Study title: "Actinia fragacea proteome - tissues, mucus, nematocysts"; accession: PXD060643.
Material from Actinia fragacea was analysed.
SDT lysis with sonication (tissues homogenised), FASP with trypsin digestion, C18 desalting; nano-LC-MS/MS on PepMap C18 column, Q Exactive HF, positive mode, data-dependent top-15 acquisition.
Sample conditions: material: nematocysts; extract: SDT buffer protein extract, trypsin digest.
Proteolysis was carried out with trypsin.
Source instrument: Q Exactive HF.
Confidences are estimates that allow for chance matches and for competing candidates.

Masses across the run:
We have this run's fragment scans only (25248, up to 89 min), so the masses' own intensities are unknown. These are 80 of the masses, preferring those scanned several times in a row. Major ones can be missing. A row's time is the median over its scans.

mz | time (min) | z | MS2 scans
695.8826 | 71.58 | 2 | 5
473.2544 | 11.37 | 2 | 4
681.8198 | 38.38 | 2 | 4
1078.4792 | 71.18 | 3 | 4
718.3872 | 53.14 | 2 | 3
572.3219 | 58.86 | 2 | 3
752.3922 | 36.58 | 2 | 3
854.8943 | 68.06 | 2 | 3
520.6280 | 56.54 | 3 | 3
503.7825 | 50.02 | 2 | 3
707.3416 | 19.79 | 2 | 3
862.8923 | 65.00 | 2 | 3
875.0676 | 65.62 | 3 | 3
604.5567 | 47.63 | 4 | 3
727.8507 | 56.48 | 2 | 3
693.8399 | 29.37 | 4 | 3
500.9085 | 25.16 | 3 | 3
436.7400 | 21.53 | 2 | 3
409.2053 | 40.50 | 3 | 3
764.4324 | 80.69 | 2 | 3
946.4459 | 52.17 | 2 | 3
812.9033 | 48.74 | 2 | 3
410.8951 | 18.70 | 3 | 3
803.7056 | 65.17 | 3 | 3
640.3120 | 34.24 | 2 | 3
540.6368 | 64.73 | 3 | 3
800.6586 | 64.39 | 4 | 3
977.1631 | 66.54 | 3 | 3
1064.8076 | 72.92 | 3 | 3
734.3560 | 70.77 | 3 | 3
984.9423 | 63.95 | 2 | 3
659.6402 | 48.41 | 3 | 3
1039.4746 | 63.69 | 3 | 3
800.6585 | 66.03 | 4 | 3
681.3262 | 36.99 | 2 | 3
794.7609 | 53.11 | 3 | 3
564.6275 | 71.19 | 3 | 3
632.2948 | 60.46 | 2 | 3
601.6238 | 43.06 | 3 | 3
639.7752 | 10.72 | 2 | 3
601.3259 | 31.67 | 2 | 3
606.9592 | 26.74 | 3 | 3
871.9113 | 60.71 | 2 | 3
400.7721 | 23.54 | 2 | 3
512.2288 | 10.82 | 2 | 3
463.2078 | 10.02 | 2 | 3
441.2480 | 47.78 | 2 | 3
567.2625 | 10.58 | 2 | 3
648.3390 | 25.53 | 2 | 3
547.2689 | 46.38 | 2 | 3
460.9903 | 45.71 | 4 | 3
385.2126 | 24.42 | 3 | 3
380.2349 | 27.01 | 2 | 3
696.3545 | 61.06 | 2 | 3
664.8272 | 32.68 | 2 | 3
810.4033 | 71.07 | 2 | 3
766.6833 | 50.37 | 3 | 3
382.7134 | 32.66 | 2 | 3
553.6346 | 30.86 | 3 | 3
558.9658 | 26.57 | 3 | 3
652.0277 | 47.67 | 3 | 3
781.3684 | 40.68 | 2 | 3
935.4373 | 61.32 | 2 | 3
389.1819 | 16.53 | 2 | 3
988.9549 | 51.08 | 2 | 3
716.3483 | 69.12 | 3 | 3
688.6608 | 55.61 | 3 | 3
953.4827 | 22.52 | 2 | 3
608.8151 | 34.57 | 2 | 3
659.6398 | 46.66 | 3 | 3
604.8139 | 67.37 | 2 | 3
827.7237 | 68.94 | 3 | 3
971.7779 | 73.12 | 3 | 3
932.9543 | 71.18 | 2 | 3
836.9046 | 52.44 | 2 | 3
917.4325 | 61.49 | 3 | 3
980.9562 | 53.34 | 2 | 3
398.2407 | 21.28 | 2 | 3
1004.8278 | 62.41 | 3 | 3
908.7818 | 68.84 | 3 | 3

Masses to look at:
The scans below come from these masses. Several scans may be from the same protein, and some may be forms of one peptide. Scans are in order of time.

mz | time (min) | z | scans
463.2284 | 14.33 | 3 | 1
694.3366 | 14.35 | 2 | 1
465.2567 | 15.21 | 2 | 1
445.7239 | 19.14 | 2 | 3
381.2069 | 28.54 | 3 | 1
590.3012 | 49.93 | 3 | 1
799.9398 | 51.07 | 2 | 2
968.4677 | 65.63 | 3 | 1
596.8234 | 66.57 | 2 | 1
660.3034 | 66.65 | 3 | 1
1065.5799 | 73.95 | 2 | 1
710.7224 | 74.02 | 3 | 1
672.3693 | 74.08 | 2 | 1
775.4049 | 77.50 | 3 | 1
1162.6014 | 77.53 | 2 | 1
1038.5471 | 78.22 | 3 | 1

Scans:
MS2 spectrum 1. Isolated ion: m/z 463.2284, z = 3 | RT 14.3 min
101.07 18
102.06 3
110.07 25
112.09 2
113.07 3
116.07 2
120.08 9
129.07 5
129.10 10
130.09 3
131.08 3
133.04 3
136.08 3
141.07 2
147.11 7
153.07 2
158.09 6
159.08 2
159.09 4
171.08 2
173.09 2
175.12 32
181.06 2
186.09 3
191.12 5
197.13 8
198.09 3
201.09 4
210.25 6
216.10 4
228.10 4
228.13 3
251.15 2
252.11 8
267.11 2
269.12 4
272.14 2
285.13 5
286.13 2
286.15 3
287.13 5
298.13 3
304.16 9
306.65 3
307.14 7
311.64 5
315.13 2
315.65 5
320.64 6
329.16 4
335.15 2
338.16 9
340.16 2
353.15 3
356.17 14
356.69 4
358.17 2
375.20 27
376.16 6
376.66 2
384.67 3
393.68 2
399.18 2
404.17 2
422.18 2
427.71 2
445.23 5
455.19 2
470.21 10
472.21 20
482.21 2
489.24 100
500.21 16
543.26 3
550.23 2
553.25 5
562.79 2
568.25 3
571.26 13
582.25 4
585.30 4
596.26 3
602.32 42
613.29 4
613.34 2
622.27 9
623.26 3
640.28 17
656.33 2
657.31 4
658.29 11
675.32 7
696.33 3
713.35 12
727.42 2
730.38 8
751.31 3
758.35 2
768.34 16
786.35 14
Marked peaks:
ion	m/z
immonium Q	101.07
immonium E	102.06
immonium H	110.07
immonium R-NH3	112.09
immonium F	120.08
y1-NH3	158.09
int(AE-CO)	173.09
y1	175.12
int(NA)	186.09
a2	191.12
int(NT-H2O)	198.09
int(AE)	201.09
int(NT)	216.10
int(IN)	228.13
int(HN)	252.11
int(FH)	285.13
b5^2	286.13
y2-H2O	286.15
y2-NH3	287.13
y2	304.16
int(NAE)	315.13
b6-H2O^2	320.64
int(HNT-H2O)	335.15
b3-H2O	338.16
int(HNT)	353.15
b3	356.17
y6-H2O^2	356.69
y3-NH3	358.17
y3	375.20
b7-H2O^2	384.67
b7^2	393.68
int(FHN)	399.18
b4	470.21
y4-NH3	472.21
y4	489.24
b5-H2O	553.25
b5	571.26
y5	602.32
b6-H2O	640.28
b6	658.29
y6-NH3	713.35
y6	730.38
a7	758.35
b7-H2O	768.34
b7	786.35
Possible identities:
  AFHNTSQINAER (firm, 99%)

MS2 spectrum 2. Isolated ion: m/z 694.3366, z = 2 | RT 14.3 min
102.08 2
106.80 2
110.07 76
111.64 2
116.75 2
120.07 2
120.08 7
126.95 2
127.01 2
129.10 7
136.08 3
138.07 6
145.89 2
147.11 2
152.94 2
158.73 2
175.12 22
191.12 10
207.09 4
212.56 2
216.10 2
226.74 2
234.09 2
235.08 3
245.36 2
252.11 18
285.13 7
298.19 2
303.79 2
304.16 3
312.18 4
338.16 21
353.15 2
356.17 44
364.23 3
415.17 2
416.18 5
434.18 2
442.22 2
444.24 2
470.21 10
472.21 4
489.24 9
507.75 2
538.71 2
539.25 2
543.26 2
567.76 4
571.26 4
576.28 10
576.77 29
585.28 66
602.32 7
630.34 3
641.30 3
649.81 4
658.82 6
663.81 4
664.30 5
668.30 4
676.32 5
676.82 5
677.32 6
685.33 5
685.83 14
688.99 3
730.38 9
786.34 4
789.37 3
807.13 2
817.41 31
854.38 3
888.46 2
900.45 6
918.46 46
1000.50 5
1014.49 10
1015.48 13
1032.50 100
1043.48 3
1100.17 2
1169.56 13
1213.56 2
Same neutral mass as scan 1, in a different charge state and at about the same time. Shared peaks include that scan's b4, b5, b7, y1, y2, y4, y5 and y6.
Marked peaks:
ion	m/z
immonium H	110.07
immonium F	120.08
y1	175.12
a2	191.12
int(NT)	216.10
int(HN)	252.11
int(FH)	285.13
y2	304.16
b3-H2O	338.16
int(HNT)	353.15
b3	356.17
a4	442.22
b4	470.21
y4-NH3	472.21
y4	489.24
y9-H2O^2	507.75
a5	543.26
b5	571.26
y10-H2O^2	576.28
y10-NH3^2	576.77
y10^2	585.28
y5	602.32
y11-H2O^2	649.81
y11^2	658.82
precursor-H2O^2	685.33
precursor-NH3^2	685.83
y6	730.38
b7	786.34
y7	817.41
y8-H2O	900.45
y8	918.46
y9-H2O	1014.49
y9-NH3	1015.48
y9	1032.50
y10	1169.56
b11	1213.56
Possible identities:
  AFHNTSQINAER (firm, 99%)

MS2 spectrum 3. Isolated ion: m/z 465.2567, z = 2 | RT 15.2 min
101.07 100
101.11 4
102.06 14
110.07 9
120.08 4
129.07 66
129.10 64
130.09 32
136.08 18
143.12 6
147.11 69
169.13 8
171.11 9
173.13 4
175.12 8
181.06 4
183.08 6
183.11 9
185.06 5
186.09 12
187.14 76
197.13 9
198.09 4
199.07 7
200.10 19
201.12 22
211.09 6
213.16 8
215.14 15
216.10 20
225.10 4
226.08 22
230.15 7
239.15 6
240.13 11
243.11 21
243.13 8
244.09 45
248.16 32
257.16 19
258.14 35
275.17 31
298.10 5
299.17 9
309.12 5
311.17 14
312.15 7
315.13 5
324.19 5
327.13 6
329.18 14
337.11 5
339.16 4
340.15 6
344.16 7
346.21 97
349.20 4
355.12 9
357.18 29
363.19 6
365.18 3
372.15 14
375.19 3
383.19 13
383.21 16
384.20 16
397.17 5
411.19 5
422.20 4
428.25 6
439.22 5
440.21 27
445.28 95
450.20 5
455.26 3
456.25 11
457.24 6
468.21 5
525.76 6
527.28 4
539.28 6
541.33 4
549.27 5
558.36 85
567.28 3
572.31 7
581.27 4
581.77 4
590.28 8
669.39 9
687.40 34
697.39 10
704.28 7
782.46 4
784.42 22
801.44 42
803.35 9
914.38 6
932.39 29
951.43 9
Marked peaks:
ion	m/z
a2	101.07
immonium K	101.11
immonium E	102.06
b2	129.07
y1-H2O	129.10
y1-NH3	130.09
int(VA-CO)	143.12
y1	147.11
int(VA)	171.11
int(AN)	186.09
int(AQ)	200.10
int(LV)	213.16
int(EL-CO)	215.14
int(NE-CO)	216.10
b3-H2O	225.10
b3-NH3	226.08
b3	243.11
int(EL)	243.13
int(NE)	244.09
y2-H2O	257.16
y2-NH3	258.14
y2	275.17
int(VAQ)	299.17
int(ANE)	315.13
y3-NH3	329.18
int(NEL-H2O)	339.16
a4	344.16
y3	346.21
b4-NH3	355.12
int(NEL)	357.18
b4	372.15
y4-NH3	428.25
y4	445.28
precursor-H2O^2	456.25
b5-NH3	468.21
y5-NH3	541.33
y5	558.36
b6-NH3	567.28
y6-H2O	669.39
y6	687.40
y7-NH3	784.42
y7	801.44
Possible identities:
  GANELVAQK (firm, 99%)

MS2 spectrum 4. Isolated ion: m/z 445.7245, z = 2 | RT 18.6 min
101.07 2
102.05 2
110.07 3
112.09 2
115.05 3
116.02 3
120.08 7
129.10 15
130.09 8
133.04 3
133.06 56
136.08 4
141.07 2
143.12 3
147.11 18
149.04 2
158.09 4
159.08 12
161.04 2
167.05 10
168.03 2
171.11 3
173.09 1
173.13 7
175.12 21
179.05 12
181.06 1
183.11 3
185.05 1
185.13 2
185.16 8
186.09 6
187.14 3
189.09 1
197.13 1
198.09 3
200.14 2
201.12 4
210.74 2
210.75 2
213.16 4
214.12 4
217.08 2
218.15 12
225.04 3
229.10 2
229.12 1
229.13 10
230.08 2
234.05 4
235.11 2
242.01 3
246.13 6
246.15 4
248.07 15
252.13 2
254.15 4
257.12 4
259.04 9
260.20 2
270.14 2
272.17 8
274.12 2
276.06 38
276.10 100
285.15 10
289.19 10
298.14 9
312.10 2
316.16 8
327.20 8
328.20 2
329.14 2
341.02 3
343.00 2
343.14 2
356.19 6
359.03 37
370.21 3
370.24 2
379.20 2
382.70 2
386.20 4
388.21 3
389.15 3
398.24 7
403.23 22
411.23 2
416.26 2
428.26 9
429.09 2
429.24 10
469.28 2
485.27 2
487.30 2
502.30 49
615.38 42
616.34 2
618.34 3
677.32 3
Marked peaks:
ion	m/z
y1-H2O	129.10
y1-NH3	130.09
immonium C(cam)	133.04
y1	147.11
y2-H2O	200.14
y2-NH3	201.12
y2	218.15
a2	248.07
int(NAA)	257.12
b2	276.06
int(VNA)	285.15
y3	289.19
int(IVN)	327.20
int(VNAA)	356.19
y4-NH3	386.20
y7^2	388.21
b3	389.15
int(IVNA)	398.24
y4	403.23
y5-NH3	485.27
y5	502.30
y6	615.38
Possible identities:
  DC(cam)IVNAAK (firm, 99%)

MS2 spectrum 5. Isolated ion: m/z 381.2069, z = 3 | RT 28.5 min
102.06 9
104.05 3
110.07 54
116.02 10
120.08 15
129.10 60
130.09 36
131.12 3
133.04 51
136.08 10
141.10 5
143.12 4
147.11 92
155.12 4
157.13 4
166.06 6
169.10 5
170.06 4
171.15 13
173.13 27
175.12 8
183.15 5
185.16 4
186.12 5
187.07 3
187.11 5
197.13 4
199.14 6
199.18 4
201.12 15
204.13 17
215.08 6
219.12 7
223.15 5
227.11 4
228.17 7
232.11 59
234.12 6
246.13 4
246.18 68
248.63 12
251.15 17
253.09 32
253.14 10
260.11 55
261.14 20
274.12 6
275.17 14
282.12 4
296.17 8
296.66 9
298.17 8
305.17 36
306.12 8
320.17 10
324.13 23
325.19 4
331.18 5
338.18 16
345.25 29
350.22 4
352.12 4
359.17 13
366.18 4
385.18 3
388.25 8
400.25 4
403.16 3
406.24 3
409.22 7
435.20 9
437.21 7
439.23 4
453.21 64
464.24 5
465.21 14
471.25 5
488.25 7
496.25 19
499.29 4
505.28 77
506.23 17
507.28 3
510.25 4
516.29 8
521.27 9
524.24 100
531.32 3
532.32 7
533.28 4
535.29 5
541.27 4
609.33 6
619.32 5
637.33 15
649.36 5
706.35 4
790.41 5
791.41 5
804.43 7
Marked peaks:
ion	m/z
immonium H	110.07
y1-H2O	129.10
y1-NH3	130.09
immonium C(cam)	133.04
y1	147.11
int(VV-CO)	171.15
y3^2	173.13
int(DA)	187.07
int(VV)	199.14
b2	201.12
int(LH-CO)	223.15
b4^2	227.11
y2-H2O	228.17
int(C(cam)V-CO)	232.11
int(IC(cam)-CO)	246.13
y2	246.18
int(LH)	251.15
int(HD)	253.09
y4^2	253.14
int(C(cam)V)	260.11
int(IC(cam))	274.12
b3-H2O	320.17
int(HDA)	324.13
b3	338.18
y3	345.25
int(C(cam)VV)	359.17
int(LHD)	366.18
b4-H2O	435.20
int(LHDA)	437.21
b4	453.21
y8^2	471.25
y4-NH3	488.25
a5	496.25
y4	505.28
b5-H2O	506.23
b5	524.24
a6	609.33
b6-H2O	619.32
b6	637.33
y7	804.43
Possible identities:
  SLHDAIC(cam)VVK (firm, 99%)

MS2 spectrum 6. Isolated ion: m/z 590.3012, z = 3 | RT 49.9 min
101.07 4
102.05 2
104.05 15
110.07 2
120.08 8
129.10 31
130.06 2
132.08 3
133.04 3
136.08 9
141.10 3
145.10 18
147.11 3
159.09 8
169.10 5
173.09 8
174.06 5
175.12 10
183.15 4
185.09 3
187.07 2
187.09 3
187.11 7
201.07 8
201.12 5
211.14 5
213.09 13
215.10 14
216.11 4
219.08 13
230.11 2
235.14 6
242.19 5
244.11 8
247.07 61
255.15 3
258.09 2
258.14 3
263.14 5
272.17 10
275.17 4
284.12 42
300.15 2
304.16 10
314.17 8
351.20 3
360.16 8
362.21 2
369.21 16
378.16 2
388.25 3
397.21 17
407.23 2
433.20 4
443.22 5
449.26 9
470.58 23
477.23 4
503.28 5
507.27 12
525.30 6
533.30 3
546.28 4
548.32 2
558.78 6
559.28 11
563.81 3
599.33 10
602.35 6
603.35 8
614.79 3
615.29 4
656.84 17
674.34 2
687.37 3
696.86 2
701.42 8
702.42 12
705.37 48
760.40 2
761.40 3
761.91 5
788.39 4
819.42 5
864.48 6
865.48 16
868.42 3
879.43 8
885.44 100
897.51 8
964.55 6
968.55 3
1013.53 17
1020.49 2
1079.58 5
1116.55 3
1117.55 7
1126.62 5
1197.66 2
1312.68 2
Marked peaks:
ion	m/z
immonium Q	101.07
immonium E	102.05
immonium M	104.05
y1	175.12
int(LP-CO)	183.15
int(PD-CO)	185.09
int(DA)	187.07
int(LP)	211.14
int(PD)	213.09
a2	219.08
int(LK)	242.19
b2	247.07
int(PDA)	284.12
int(DAL)	300.15
y2	304.16
b3	360.16
int(LPDA)	397.21
y3	433.20
y7^2	443.22
y12^3	470.58
y8^2	507.27
int(PDALK)	525.30
y4	546.28
y9^2	563.81
y10^2	599.33
y11^2	656.84
y5	674.34
y12-NH3^2	696.86
y12^2	705.37
y13^2	761.91
y6	788.39
y14^2	819.42
y7-NH3	868.42
y7	885.44
y8	1013.53
y9	1126.62
y10	1197.66
y11	1312.68
Possible identities:
  MDLPDALKPNQIEER (firm, 99%)

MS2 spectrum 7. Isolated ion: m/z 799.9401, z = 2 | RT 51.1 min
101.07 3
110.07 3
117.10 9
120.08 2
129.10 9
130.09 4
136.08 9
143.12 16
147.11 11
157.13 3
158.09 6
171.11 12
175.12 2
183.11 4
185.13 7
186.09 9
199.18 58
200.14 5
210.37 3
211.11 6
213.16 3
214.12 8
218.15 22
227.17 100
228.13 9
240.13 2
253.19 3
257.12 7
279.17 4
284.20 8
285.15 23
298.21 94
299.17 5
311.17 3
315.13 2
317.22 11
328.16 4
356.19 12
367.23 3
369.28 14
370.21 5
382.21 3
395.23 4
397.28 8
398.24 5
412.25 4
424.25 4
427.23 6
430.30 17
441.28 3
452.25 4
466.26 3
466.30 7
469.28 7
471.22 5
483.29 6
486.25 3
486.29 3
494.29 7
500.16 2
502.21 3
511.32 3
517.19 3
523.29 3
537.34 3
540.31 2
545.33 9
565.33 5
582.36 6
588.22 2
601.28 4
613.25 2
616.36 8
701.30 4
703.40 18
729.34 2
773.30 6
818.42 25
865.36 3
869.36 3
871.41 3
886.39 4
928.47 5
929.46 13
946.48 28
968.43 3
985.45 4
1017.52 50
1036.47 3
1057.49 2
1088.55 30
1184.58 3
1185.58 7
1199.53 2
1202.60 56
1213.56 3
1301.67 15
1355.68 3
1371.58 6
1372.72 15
Marked peaks:
ion	m/z
immonium Q	101.07
y1-H2O	129.10
y1-NH3	130.09
int(AV-CO)	143.12
y1	147.11
int(LA-CO)	157.13
int(NA-CO)	158.09
int(AV)	171.11
int(LA)	185.13
int(NA)	186.09
a2	199.18
y2-H2O	200.14
int(LV)	213.16
int(VN)	214.12
y2	218.15
b2	227.17
int(NAA)	257.12
int(LAV)	284.20
int(AVN)	285.15
b3	298.21
int(AQD)	315.13
y3	317.22
int(AVNA)	356.19
a4	369.28
b4	397.28
int(LAVN)	398.24
y4	430.30
b5-NH3	494.29
b5	511.32
y5	545.33
b6-NH3	565.33
b6	582.36
y6	616.36
y7	703.40
y8	818.42
y9-H2O	928.47
y9-NH3	929.46
y9	946.48
y10	1017.52
y11	1088.55
y12-H2O	1184.58
y12-NH3	1185.58
y12	1202.60
y13	1301.67
y14-NH3	1355.68
Possible identities:
  ILAVNAAQDSADLVAK (firm, 99%)

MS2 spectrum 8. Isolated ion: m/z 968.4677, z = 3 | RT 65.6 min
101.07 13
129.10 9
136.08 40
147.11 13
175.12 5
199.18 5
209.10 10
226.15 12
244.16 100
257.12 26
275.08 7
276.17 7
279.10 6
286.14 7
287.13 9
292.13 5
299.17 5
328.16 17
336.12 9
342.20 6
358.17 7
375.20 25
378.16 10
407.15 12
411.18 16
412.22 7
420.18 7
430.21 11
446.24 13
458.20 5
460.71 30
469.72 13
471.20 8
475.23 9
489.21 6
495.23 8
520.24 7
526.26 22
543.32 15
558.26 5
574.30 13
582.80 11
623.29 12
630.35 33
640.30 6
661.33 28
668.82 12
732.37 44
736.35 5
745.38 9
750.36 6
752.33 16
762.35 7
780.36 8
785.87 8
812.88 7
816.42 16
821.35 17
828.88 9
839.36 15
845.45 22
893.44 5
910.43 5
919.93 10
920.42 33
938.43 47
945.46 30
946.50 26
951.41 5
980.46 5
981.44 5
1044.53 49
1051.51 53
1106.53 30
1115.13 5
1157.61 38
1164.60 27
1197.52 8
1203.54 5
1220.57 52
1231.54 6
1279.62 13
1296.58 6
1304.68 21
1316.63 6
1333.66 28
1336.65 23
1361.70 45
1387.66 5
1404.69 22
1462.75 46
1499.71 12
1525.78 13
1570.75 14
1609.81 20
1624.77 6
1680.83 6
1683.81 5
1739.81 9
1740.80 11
Marked peaks:
ion	m/z
immonium Q	101.07
y1-H2O	129.10
immonium Y	136.08
y1	147.11
b2	209.10
y2-H2O	226.15
y2	244.16
int(NC(cam))	275.08
int(IDG)	286.14
int(SAQ)	287.13
int(GYA)	292.13
int(ALN)	299.17
int(DGY)	336.12
int(LID)	342.20
y7-NH3^2	358.17
y3	375.20
int(DGYA)	407.15
b9-H2O^2	411.18
b9^2	420.18
y4	446.24
b10-H2O^2	460.71
b10^2	469.72
int(LNC(cam)T)	489.21
b6	495.23
b11^2	526.26
y5	574.30
b12^2	582.80
b7	623.29
y6	661.33
b14^2	668.82
y7	732.37
b15^2	750.36
b8	752.33
b16^2	785.87
b9-H2O	821.35
b9	839.36
y8	845.45
b10-H2O	920.42
b10	938.43
y9	946.50
b11	1051.51
y10	1106.53
b12	1164.60
y11-NH3	1203.54
y11	1220.57
b13	1279.62
y12-NH3	1316.63
y12	1333.66
b14	1336.65
y13-NH3	1387.66
y13	1404.69
b15	1499.71
b16	1570.75
y15	1624.77
b17	1683.81
y16	1739.81
y16 M+1	1740.80
Possible identities:
  AHGASAQESVLIDGYALNC(cam)TIASQAMPK (good, 90%)
Apparently also in the isolation window: AGQAFTGFIVEADSPGITR (2+), giving y1 175.12, b3 257.12, y2 276.17, b4 328.16, b5 475.23, y5 543.32, y6 630.35, y7 745.38, b8 780.36, y8 816.42, b9 893.44, y9 945.46, y10 1044.53, y11 1157.61, y12 1304.68, y13 1361.70, y14 1462.75, y15 1609.81

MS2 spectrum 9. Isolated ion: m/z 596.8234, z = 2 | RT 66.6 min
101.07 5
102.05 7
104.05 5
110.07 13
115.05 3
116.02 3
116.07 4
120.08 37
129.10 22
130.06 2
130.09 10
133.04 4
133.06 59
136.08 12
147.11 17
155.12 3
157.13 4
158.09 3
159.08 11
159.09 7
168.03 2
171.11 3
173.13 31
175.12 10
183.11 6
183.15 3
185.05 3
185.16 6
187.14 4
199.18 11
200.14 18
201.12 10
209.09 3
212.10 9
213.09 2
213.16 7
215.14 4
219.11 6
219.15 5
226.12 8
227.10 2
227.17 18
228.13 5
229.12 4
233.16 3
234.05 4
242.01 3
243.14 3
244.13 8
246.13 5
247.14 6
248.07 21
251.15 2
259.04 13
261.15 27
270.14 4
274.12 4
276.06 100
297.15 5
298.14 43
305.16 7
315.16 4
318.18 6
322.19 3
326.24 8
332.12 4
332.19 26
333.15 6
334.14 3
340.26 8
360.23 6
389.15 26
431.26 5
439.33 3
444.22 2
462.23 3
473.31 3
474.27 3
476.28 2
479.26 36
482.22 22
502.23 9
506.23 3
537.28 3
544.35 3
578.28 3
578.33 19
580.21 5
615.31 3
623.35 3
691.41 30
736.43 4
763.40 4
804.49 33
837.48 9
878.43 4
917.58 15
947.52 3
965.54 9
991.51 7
Marked peaks:
ion	m/z
immonium F	120.08
y1-H2O	129.10
y1-NH3	130.09
immonium C(cam)	133.04
y1	147.11
int(LV-CO)	185.16
int(II-CO)	199.18
int(LV)	213.16
int(FA)	219.11
int(VF-CO)	219.15
int(II)	227.17
y2-H2O	243.14
y2-NH3	244.13
int(C(cam)I-CO)	246.13
int(VF)	247.14
a2	248.07
y2	261.15
int(C(cam)I)	274.12
b2	276.06
y3-NH3	315.16
int(VFA)	318.18
int(ILV)	326.24
y3	332.19
int(FAN)	333.15
int(IIL)	340.26
int(LVF)	360.23
b3	389.15
int(LVFA)	431.26
int(IILV)	439.33
y4-NH3	462.23
int(ILVF)	473.31
y4	479.26
b4	502.23
y5	578.33
b5	615.31
y6	691.41
y7	804.49
y8	917.58
Possible identities:
  DC(cam)IILVFANK (firm, 99%)

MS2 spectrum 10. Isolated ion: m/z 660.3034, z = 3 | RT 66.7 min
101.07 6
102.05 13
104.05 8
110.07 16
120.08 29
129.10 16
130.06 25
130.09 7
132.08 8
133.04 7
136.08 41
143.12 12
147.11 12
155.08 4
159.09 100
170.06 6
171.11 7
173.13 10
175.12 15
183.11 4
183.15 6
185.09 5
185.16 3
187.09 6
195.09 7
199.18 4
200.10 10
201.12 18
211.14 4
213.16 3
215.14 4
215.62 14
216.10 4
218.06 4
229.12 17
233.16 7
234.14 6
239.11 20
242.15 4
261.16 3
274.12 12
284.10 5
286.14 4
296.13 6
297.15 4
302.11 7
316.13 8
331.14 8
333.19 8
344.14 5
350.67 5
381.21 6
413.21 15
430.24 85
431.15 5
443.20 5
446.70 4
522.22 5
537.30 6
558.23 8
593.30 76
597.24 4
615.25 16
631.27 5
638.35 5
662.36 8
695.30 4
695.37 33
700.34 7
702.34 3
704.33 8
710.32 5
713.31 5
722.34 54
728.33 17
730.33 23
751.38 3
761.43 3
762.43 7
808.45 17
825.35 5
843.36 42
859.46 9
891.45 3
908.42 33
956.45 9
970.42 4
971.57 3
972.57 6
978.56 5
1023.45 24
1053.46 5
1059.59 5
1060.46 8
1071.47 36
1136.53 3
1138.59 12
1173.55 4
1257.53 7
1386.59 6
Marked peaks:
ion	m/z
immonium E	102.05
immonium H	110.07
immonium F	120.08
immonium Y	136.08
int(GL-CO)	143.12
int(PG)	155.08
immonium W	159.09
int(GL)	171.11
y1	175.12
int(HG)	195.09
int(LD-CO)	201.12
y4^2	215.62
int(LD)	229.12
b2	239.11
int(DW-CO)	274.12
int(DGL)	286.14
b3	296.13
y5^2	297.15
int(DW)	302.11
int(WE)	316.13
y3	333.19
int(DLD)	344.14
y4-NH3	413.21
y4	430.24
int(DWE)	431.15
b4	443.20
b5	558.23
y5	593.30
b6-H2O	597.24
b6	615.25
a7	700.34
y6-H2O	704.33
b7-H2O	710.32
y6	722.34
b7	728.33
b8-H2O	825.35
b8	843.36
y7	908.42
b9	956.45
y8	1023.45
b10-H2O	1053.46
b10	1071.47
y9	1136.53
b12	1386.59
Possible identities:
  THGFDGLDLDWEYPGTR (firm, 99%)

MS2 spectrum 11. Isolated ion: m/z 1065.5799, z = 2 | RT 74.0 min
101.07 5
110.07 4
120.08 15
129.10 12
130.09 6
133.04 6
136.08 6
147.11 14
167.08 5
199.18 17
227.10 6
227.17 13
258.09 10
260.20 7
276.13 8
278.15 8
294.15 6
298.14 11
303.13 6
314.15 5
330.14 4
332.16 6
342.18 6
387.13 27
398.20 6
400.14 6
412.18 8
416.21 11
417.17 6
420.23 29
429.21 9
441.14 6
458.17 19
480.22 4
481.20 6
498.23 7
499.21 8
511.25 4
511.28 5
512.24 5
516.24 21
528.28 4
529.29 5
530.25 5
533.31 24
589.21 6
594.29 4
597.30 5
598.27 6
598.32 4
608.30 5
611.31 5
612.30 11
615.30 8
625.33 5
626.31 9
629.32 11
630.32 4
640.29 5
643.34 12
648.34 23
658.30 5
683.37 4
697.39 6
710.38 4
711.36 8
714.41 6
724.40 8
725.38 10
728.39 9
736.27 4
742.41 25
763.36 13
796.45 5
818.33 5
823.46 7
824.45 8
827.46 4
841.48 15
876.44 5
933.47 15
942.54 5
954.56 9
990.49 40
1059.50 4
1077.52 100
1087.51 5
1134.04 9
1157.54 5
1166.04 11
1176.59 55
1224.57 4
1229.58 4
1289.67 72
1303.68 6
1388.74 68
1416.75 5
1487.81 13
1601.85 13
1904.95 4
Marked peaks:
ion	m/z
y1-H2O	129.10
y1-NH3	130.09
immonium C(cam)	133.04
y1	147.11
a2	199.18
b2	227.17
y2	260.20
int(SSGA)	303.13
int(SGAN)	330.14
int(GANV)	342.18
y3	420.23
b6-H2O	511.28
b6	529.29
y10-H2O^2	530.25
y4	533.31
b7-H2O	625.33
b7-NH3	626.31
b7	643.34
y5	648.34
a8	714.41
b8-H2O	724.40
b8-NH3	725.38
b8	742.41
y6	763.36
b9-H2O	823.46
b9-NH3	824.45
b9	841.48
y7	876.44
y8	933.47
b10	954.56
y9	990.49
y10	1077.52
y11	1176.59
y12	1289.67
y13	1388.74
y14	1487.81
y15	1601.85
Possible identities:
  ILSSGANVVLVSGGIDDLC(cam)LK (firm, 99%)

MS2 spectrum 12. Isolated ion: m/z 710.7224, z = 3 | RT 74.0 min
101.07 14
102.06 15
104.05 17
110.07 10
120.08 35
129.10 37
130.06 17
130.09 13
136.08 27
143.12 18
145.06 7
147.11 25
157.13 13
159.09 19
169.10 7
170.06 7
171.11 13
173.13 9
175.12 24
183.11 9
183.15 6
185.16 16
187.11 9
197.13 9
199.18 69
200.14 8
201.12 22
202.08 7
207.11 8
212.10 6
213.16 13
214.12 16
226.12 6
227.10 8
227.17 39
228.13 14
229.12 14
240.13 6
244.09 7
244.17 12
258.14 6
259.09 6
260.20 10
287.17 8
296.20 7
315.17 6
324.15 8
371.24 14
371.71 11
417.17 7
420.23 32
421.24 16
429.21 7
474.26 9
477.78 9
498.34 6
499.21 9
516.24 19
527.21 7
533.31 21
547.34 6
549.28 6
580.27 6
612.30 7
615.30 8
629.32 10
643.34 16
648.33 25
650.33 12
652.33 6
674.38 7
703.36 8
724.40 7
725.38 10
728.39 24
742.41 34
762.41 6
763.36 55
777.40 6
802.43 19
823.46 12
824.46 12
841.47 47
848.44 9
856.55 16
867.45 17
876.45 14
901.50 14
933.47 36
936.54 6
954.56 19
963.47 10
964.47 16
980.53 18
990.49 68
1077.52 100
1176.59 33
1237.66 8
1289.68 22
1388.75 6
Same neutral mass as scan 11, in a different charge state and at about the same time. Shared peaks include that scan's y6, y7, y8, y9, y10, y11, y12 and y13.
Marked peaks:
ion	m/z
y1-H2O	129.10
y1-NH3	130.09
int(GI-CO)	143.12
int(SG)	145.06
y1	147.11
int(VS-H2O)	169.10
int(GI)	171.11
int(LS-CO)	173.13
int(LS-H2O)	183.11
int(VL-CO)	185.16
int(VS)	187.11
a2	199.18
int(LS)	201.12
int(SGG)	202.08
int(VL)	213.16
int(NV)	214.12
b2	227.17
int(GGI)	228.13
int(ID)	229.12
y2	260.20
b3-H2O	296.20
int(SGGI)	315.17
y3	420.23
y4	533.31
b7	643.34
y5	648.33
b8-H2O	724.40
b8-NH3	725.38
b8	742.41
y6	763.36
b9-H2O	823.46
b9-NH3	824.46
b9	841.47
y7	876.45
y8	933.47
b10-H2O	936.54
b10	954.56
y9	990.49
y10	1077.52
y11	1176.59
y12	1289.68
y13	1388.75
Possible identities:
  ILSSGANVVLVSGGIDDLC(cam)LK (firm, 99%)

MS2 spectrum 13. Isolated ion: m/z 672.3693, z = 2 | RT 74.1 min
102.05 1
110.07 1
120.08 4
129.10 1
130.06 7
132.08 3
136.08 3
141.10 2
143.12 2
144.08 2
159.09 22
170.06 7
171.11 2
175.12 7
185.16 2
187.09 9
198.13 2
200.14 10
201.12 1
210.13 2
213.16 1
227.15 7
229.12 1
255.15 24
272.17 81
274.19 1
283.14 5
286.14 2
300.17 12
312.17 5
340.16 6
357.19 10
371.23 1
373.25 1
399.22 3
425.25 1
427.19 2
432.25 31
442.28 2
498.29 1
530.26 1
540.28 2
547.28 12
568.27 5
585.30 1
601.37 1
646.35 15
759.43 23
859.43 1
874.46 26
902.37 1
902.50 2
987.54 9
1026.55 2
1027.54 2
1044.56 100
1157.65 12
Marked peaks:
ion	m/z
int(IG-CO)	143.12
immonium W	159.09
int(IG)	171.11
y1	175.12
int(LV-CO)	185.16
int(TV)	201.12
int(LV)	213.16
int(LD)	229.12
a2	272.17
y2	274.19
int(GLD)	286.14
b2	300.17
b3	357.19
int(IGLD)	399.22
y4	432.25
y5-NH3	530.26
y5	547.28
b5	585.30
y6	646.35
y7	759.43
y8	874.46
y9	987.54
y10-H2O	1026.55
y10-NH3	1027.54
y10	1044.56
y11	1157.65
Possible identities:
  WIGLDLVDGTVR (firm, 99%)

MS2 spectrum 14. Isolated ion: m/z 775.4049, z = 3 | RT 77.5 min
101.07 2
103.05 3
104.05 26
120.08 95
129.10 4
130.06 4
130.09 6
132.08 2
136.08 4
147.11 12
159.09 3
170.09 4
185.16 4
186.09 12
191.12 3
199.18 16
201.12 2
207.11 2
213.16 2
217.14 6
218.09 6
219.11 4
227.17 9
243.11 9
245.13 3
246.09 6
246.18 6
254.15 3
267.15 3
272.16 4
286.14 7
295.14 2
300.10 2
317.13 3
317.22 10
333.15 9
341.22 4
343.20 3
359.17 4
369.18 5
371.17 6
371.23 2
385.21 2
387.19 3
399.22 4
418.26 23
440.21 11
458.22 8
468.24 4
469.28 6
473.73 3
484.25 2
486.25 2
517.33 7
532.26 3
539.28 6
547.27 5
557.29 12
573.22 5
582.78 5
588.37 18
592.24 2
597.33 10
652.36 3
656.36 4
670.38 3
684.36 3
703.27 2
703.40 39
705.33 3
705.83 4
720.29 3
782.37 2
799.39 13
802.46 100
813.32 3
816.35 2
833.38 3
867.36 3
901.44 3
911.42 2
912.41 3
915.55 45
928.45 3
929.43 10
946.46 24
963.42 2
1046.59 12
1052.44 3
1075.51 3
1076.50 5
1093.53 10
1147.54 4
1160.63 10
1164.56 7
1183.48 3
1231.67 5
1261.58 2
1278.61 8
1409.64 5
Marked peaks:
ion	m/z
immonium Q	101.07
immonium M	104.05
immonium F	120.08
y1-H2O	129.10
y1-NH3	130.09
y1	147.11
int(IV-CO)	185.16
int(AN)	186.09
int(FA-CO)	191.12
a2	199.18
y4-NH3^2	201.12
int(IV)	213.16
int(MI-CO)	217.14
int(NM-CO)	218.09
int(FA)	219.11
b2	227.17
int(NQ)	243.11
int(MI)	245.13
int(NM)	246.09
y2	246.18
int(AVT-H2O)	254.15
int(FF-CO)	267.15
int(AVT)	272.16
int(VDA)	286.14
int(FF)	295.14
int(ANM)	317.13
y3	317.22
int(FAN)	333.15
b3	341.22
y7-H2O^2	343.20
int(NMI)	359.17
int(NQQ)	371.17
int(VTAV)	371.23
int(VDAV)	385.21
int(DAVT)	387.19
int(IVDA)	399.22
y4	418.26
b4	469.28
int(INQQ)	484.25
y5	517.33
y6	588.37
b5	597.33
b6	684.36
y7	703.40
b7-NH3	782.37
b7	799.39
y8	802.46
y9	915.55
b8-NH3	929.43
b8	946.46
y10	1046.59
b9-H2O	1075.51
b9-NH3	1076.50
b9	1093.53
b10-NH3	1147.54
y11	1160.63
b10	1164.56
y12	1231.67
b11-NH3	1261.58
b11	1278.61
b12	1409.64
Possible identities:
  LINQQSDFFANMIVDAVTAVK (firm, 99%)

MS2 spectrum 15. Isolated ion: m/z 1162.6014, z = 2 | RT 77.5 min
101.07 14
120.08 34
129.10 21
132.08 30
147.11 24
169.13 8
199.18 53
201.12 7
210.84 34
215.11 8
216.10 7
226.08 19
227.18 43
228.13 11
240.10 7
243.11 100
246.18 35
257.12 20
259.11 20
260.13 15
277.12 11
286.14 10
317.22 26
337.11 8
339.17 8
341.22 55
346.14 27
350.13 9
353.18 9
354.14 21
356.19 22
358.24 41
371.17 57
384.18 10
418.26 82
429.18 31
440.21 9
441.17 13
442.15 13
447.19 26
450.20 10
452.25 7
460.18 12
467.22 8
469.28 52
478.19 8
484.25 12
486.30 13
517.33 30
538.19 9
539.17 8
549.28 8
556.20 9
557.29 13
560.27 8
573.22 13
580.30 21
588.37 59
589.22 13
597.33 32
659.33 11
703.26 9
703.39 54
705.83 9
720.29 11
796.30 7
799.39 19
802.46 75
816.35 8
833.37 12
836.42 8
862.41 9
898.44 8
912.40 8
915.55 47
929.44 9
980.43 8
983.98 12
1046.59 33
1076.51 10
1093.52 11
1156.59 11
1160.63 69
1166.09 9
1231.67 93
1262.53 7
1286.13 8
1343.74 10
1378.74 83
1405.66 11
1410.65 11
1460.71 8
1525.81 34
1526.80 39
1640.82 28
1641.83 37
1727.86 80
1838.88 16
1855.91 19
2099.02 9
The same neutral mass as scan 14, in a different charge state and at about the same time. The peaks in common include scan 14's y5, y6, y7, y8, y9, y10, y11 and y12.
Marked peaks:
ion	m/z
immonium Q	101.07
immonium F	120.08
y1-H2O	129.10
y1	147.11
a2	199.18
int(VT)	201.12
int(NQ-CO)	215.11
int(QS)	216.10
b2	227.18
int(IN)	228.13
int(NQ)	243.11
y2	246.18
int(QQ)	257.12
int(VDA)	286.14
y3	317.22
b3	341.22
int(SDF)	350.13
int(INQ)	356.19
int(NQQ)	371.17
y4	418.26
b4-NH3	452.25
b4	469.28
int(QSDF)	478.19
int(INQQ)	484.25
y5	517.33
b5-NH3	580.30
y6	588.37
b5	597.33
y7	703.39
b7	799.39
y8	802.46
y9	915.55
b8-NH3	929.44
y18-NH3^2	983.98
y10	1046.59
b9-NH3	1076.51
b9	1093.52
y11	1160.63
y12	1231.67
y13	1378.74
y14	1525.81
y14 M+1	1526.80
y15	1640.82
y15 M+1	1641.83
y16	1727.86
y17-NH3	1838.88
y17	1855.91
Possible identities:
  LINQQSDFFANMIVDAVTAVK (firm, 99%)

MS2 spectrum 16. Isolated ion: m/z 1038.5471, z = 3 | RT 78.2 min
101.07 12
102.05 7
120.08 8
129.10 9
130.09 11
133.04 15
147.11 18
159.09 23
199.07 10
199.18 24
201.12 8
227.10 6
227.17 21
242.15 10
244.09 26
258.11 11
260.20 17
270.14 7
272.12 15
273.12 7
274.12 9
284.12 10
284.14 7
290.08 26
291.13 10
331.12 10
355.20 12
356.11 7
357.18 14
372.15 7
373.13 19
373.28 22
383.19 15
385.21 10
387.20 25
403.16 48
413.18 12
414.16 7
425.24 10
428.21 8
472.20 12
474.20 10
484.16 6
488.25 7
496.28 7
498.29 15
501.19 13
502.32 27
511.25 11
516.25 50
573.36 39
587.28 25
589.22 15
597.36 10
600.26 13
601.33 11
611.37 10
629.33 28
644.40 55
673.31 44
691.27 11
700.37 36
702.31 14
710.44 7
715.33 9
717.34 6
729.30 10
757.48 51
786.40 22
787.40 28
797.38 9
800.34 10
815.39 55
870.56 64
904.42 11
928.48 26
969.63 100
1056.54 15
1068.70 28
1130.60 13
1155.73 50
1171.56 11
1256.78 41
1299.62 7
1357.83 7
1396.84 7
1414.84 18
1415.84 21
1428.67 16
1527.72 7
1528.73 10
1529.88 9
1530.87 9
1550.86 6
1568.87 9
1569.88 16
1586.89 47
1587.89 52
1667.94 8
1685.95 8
Marked peaks:
ion	m/z
immonium Q	101.07
immonium E	102.05
y1-H2O	129.10
y1-NH3	130.09
immonium C(cam)	133.04
y1	147.11
a2	199.18
b2	227.17
int(LQ)	242.15
int(QD)	244.09
int(QE)	258.11
y2	260.20
int(VGD)	272.12
int(LC(cam))	274.12
int(C(cam)E)	290.08
int(GDGT)	331.12
int(DLQ)	357.18
int(QDQ)	372.15
int(DQE)	373.13
y3	373.28
int(LAAE)	385.21
b3	387.20
int(LC(cam)E)	403.16
int(ADLQ)	428.21
int(DLQD)	472.20
int(C(cam)ELA)	474.20
a4	488.25
int(QDQE)	501.19
y4	502.32
b4	516.25
y5	573.36
a5	601.33
b5	629.33
y6	644.40
b6	700.37
y7	757.48
a7	787.40
b7-H2O	797.38
b7	815.39
y8	870.56
b8	928.48
y9	969.63
b9	1056.54
y10	1068.70
y11	1155.73
b10	1171.56
y12	1256.78
b11	1299.62
y13	1357.83
y14-H2O	1396.84
y14	1414.84
y14 M+1	1415.84
b12	1428.67
b13	1527.72
b13 M+1	1528.73
y15	1529.88
y16-H2O	1568.87
y16-NH3	1569.88
y16	1586.89
y16 M+1	1587.89
y17-H2O	1667.94
y17	1685.95
Possible identities:
  ILC(cam)ELADLQDQEVGDGTTSVVILAAELLK (firm, 99%)

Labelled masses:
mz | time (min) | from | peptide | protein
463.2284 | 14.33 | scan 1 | AFHNTSQINAER | T-complex protein 1 subunit alpha (A0A6P8H3E5)
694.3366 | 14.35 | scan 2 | AFHNTSQINAER | T-complex protein 1 subunit alpha (A0A6P8H3E5)
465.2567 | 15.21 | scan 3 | GANELVAQK | T-complex protein 1 subunit alpha (A0A6P8H3E5)
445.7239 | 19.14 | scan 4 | DC(cam)IVNAAK | T-complex protein 1 subunit alpha (A0A6P8H3E5)
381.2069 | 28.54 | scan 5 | SLHDAIC(cam)VVK | T-complex protein 1 subunit alpha (A0A6P8H3E5)
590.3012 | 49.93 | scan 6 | MDLPDALKPNQIEER | ADP-ribosylation factor 6 (A0A6P8HYD7)
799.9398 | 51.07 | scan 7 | ILAVNAAQDSADLVAK | T-complex protein 1 subunit alpha (A0A6P8H3E5)
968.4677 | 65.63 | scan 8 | AHGASAQESVLIDGYALNC(cam)TIASQAMPK | T-complex protein 1 subunit alpha (A0A6P8H3E5)
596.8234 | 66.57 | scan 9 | DC(cam)IILVFANK | ADP-ribosylation factor 6 (A0A6P8HYD7)
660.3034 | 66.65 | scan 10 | THGFDGLDLDWEYPGTR | Acidic mammalian chitinase-like (A0A6P8IZG9)
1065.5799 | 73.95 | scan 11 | ILSSGANVVLVSGGIDDLC(cam)LK | T-complex protein 1 subunit alpha (A0A6P8H3E5)
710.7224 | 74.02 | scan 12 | ILSSGANVVLVSGGIDDLC(cam)LK | T-complex protein 1 subunit alpha (A0A6P8H3E5)
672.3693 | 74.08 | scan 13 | WIGLDLVDGTVR | T-complex protein 1 subunit alpha (A0A6P8H3E5)
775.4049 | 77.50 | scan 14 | LINQQSDFFANMIVDAVTAVK | T-complex protein 1 subunit alpha (A0A6P8H3E5)
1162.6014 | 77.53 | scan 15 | LINQQSDFFANMIVDAVTAVK | T-complex protein 1 subunit alpha (A0A6P8H3E5)
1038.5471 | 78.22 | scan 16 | ILC(cam)ELADLQDQEVGDGTTSVVILAAELLK | T-complex protein 1 subunit alpha (A0A6P8H3E5)

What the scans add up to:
- Scans 1, 2, 3, 4, 5, 7, 8, 11, 12, 13, 14, 15 and 16: 10 peptides of T-complex protein 1 subunit alpha (LOC116288248, A0A6P8H3E5, Actinia tenebrosa). These scans cover residues 80-117, 152-159, 166-186, 206-233, 284-304, 397-406, 457-472, 475-486 and 491-502 of its 559 residues.
- Scans 6 and 9: 2 peptides of ADP-ribosylation factor 6 (LOC116297302, A0A6P8HYD7, Actinia tenebrosa). These scans cover residues 114-138 of its 175 residues.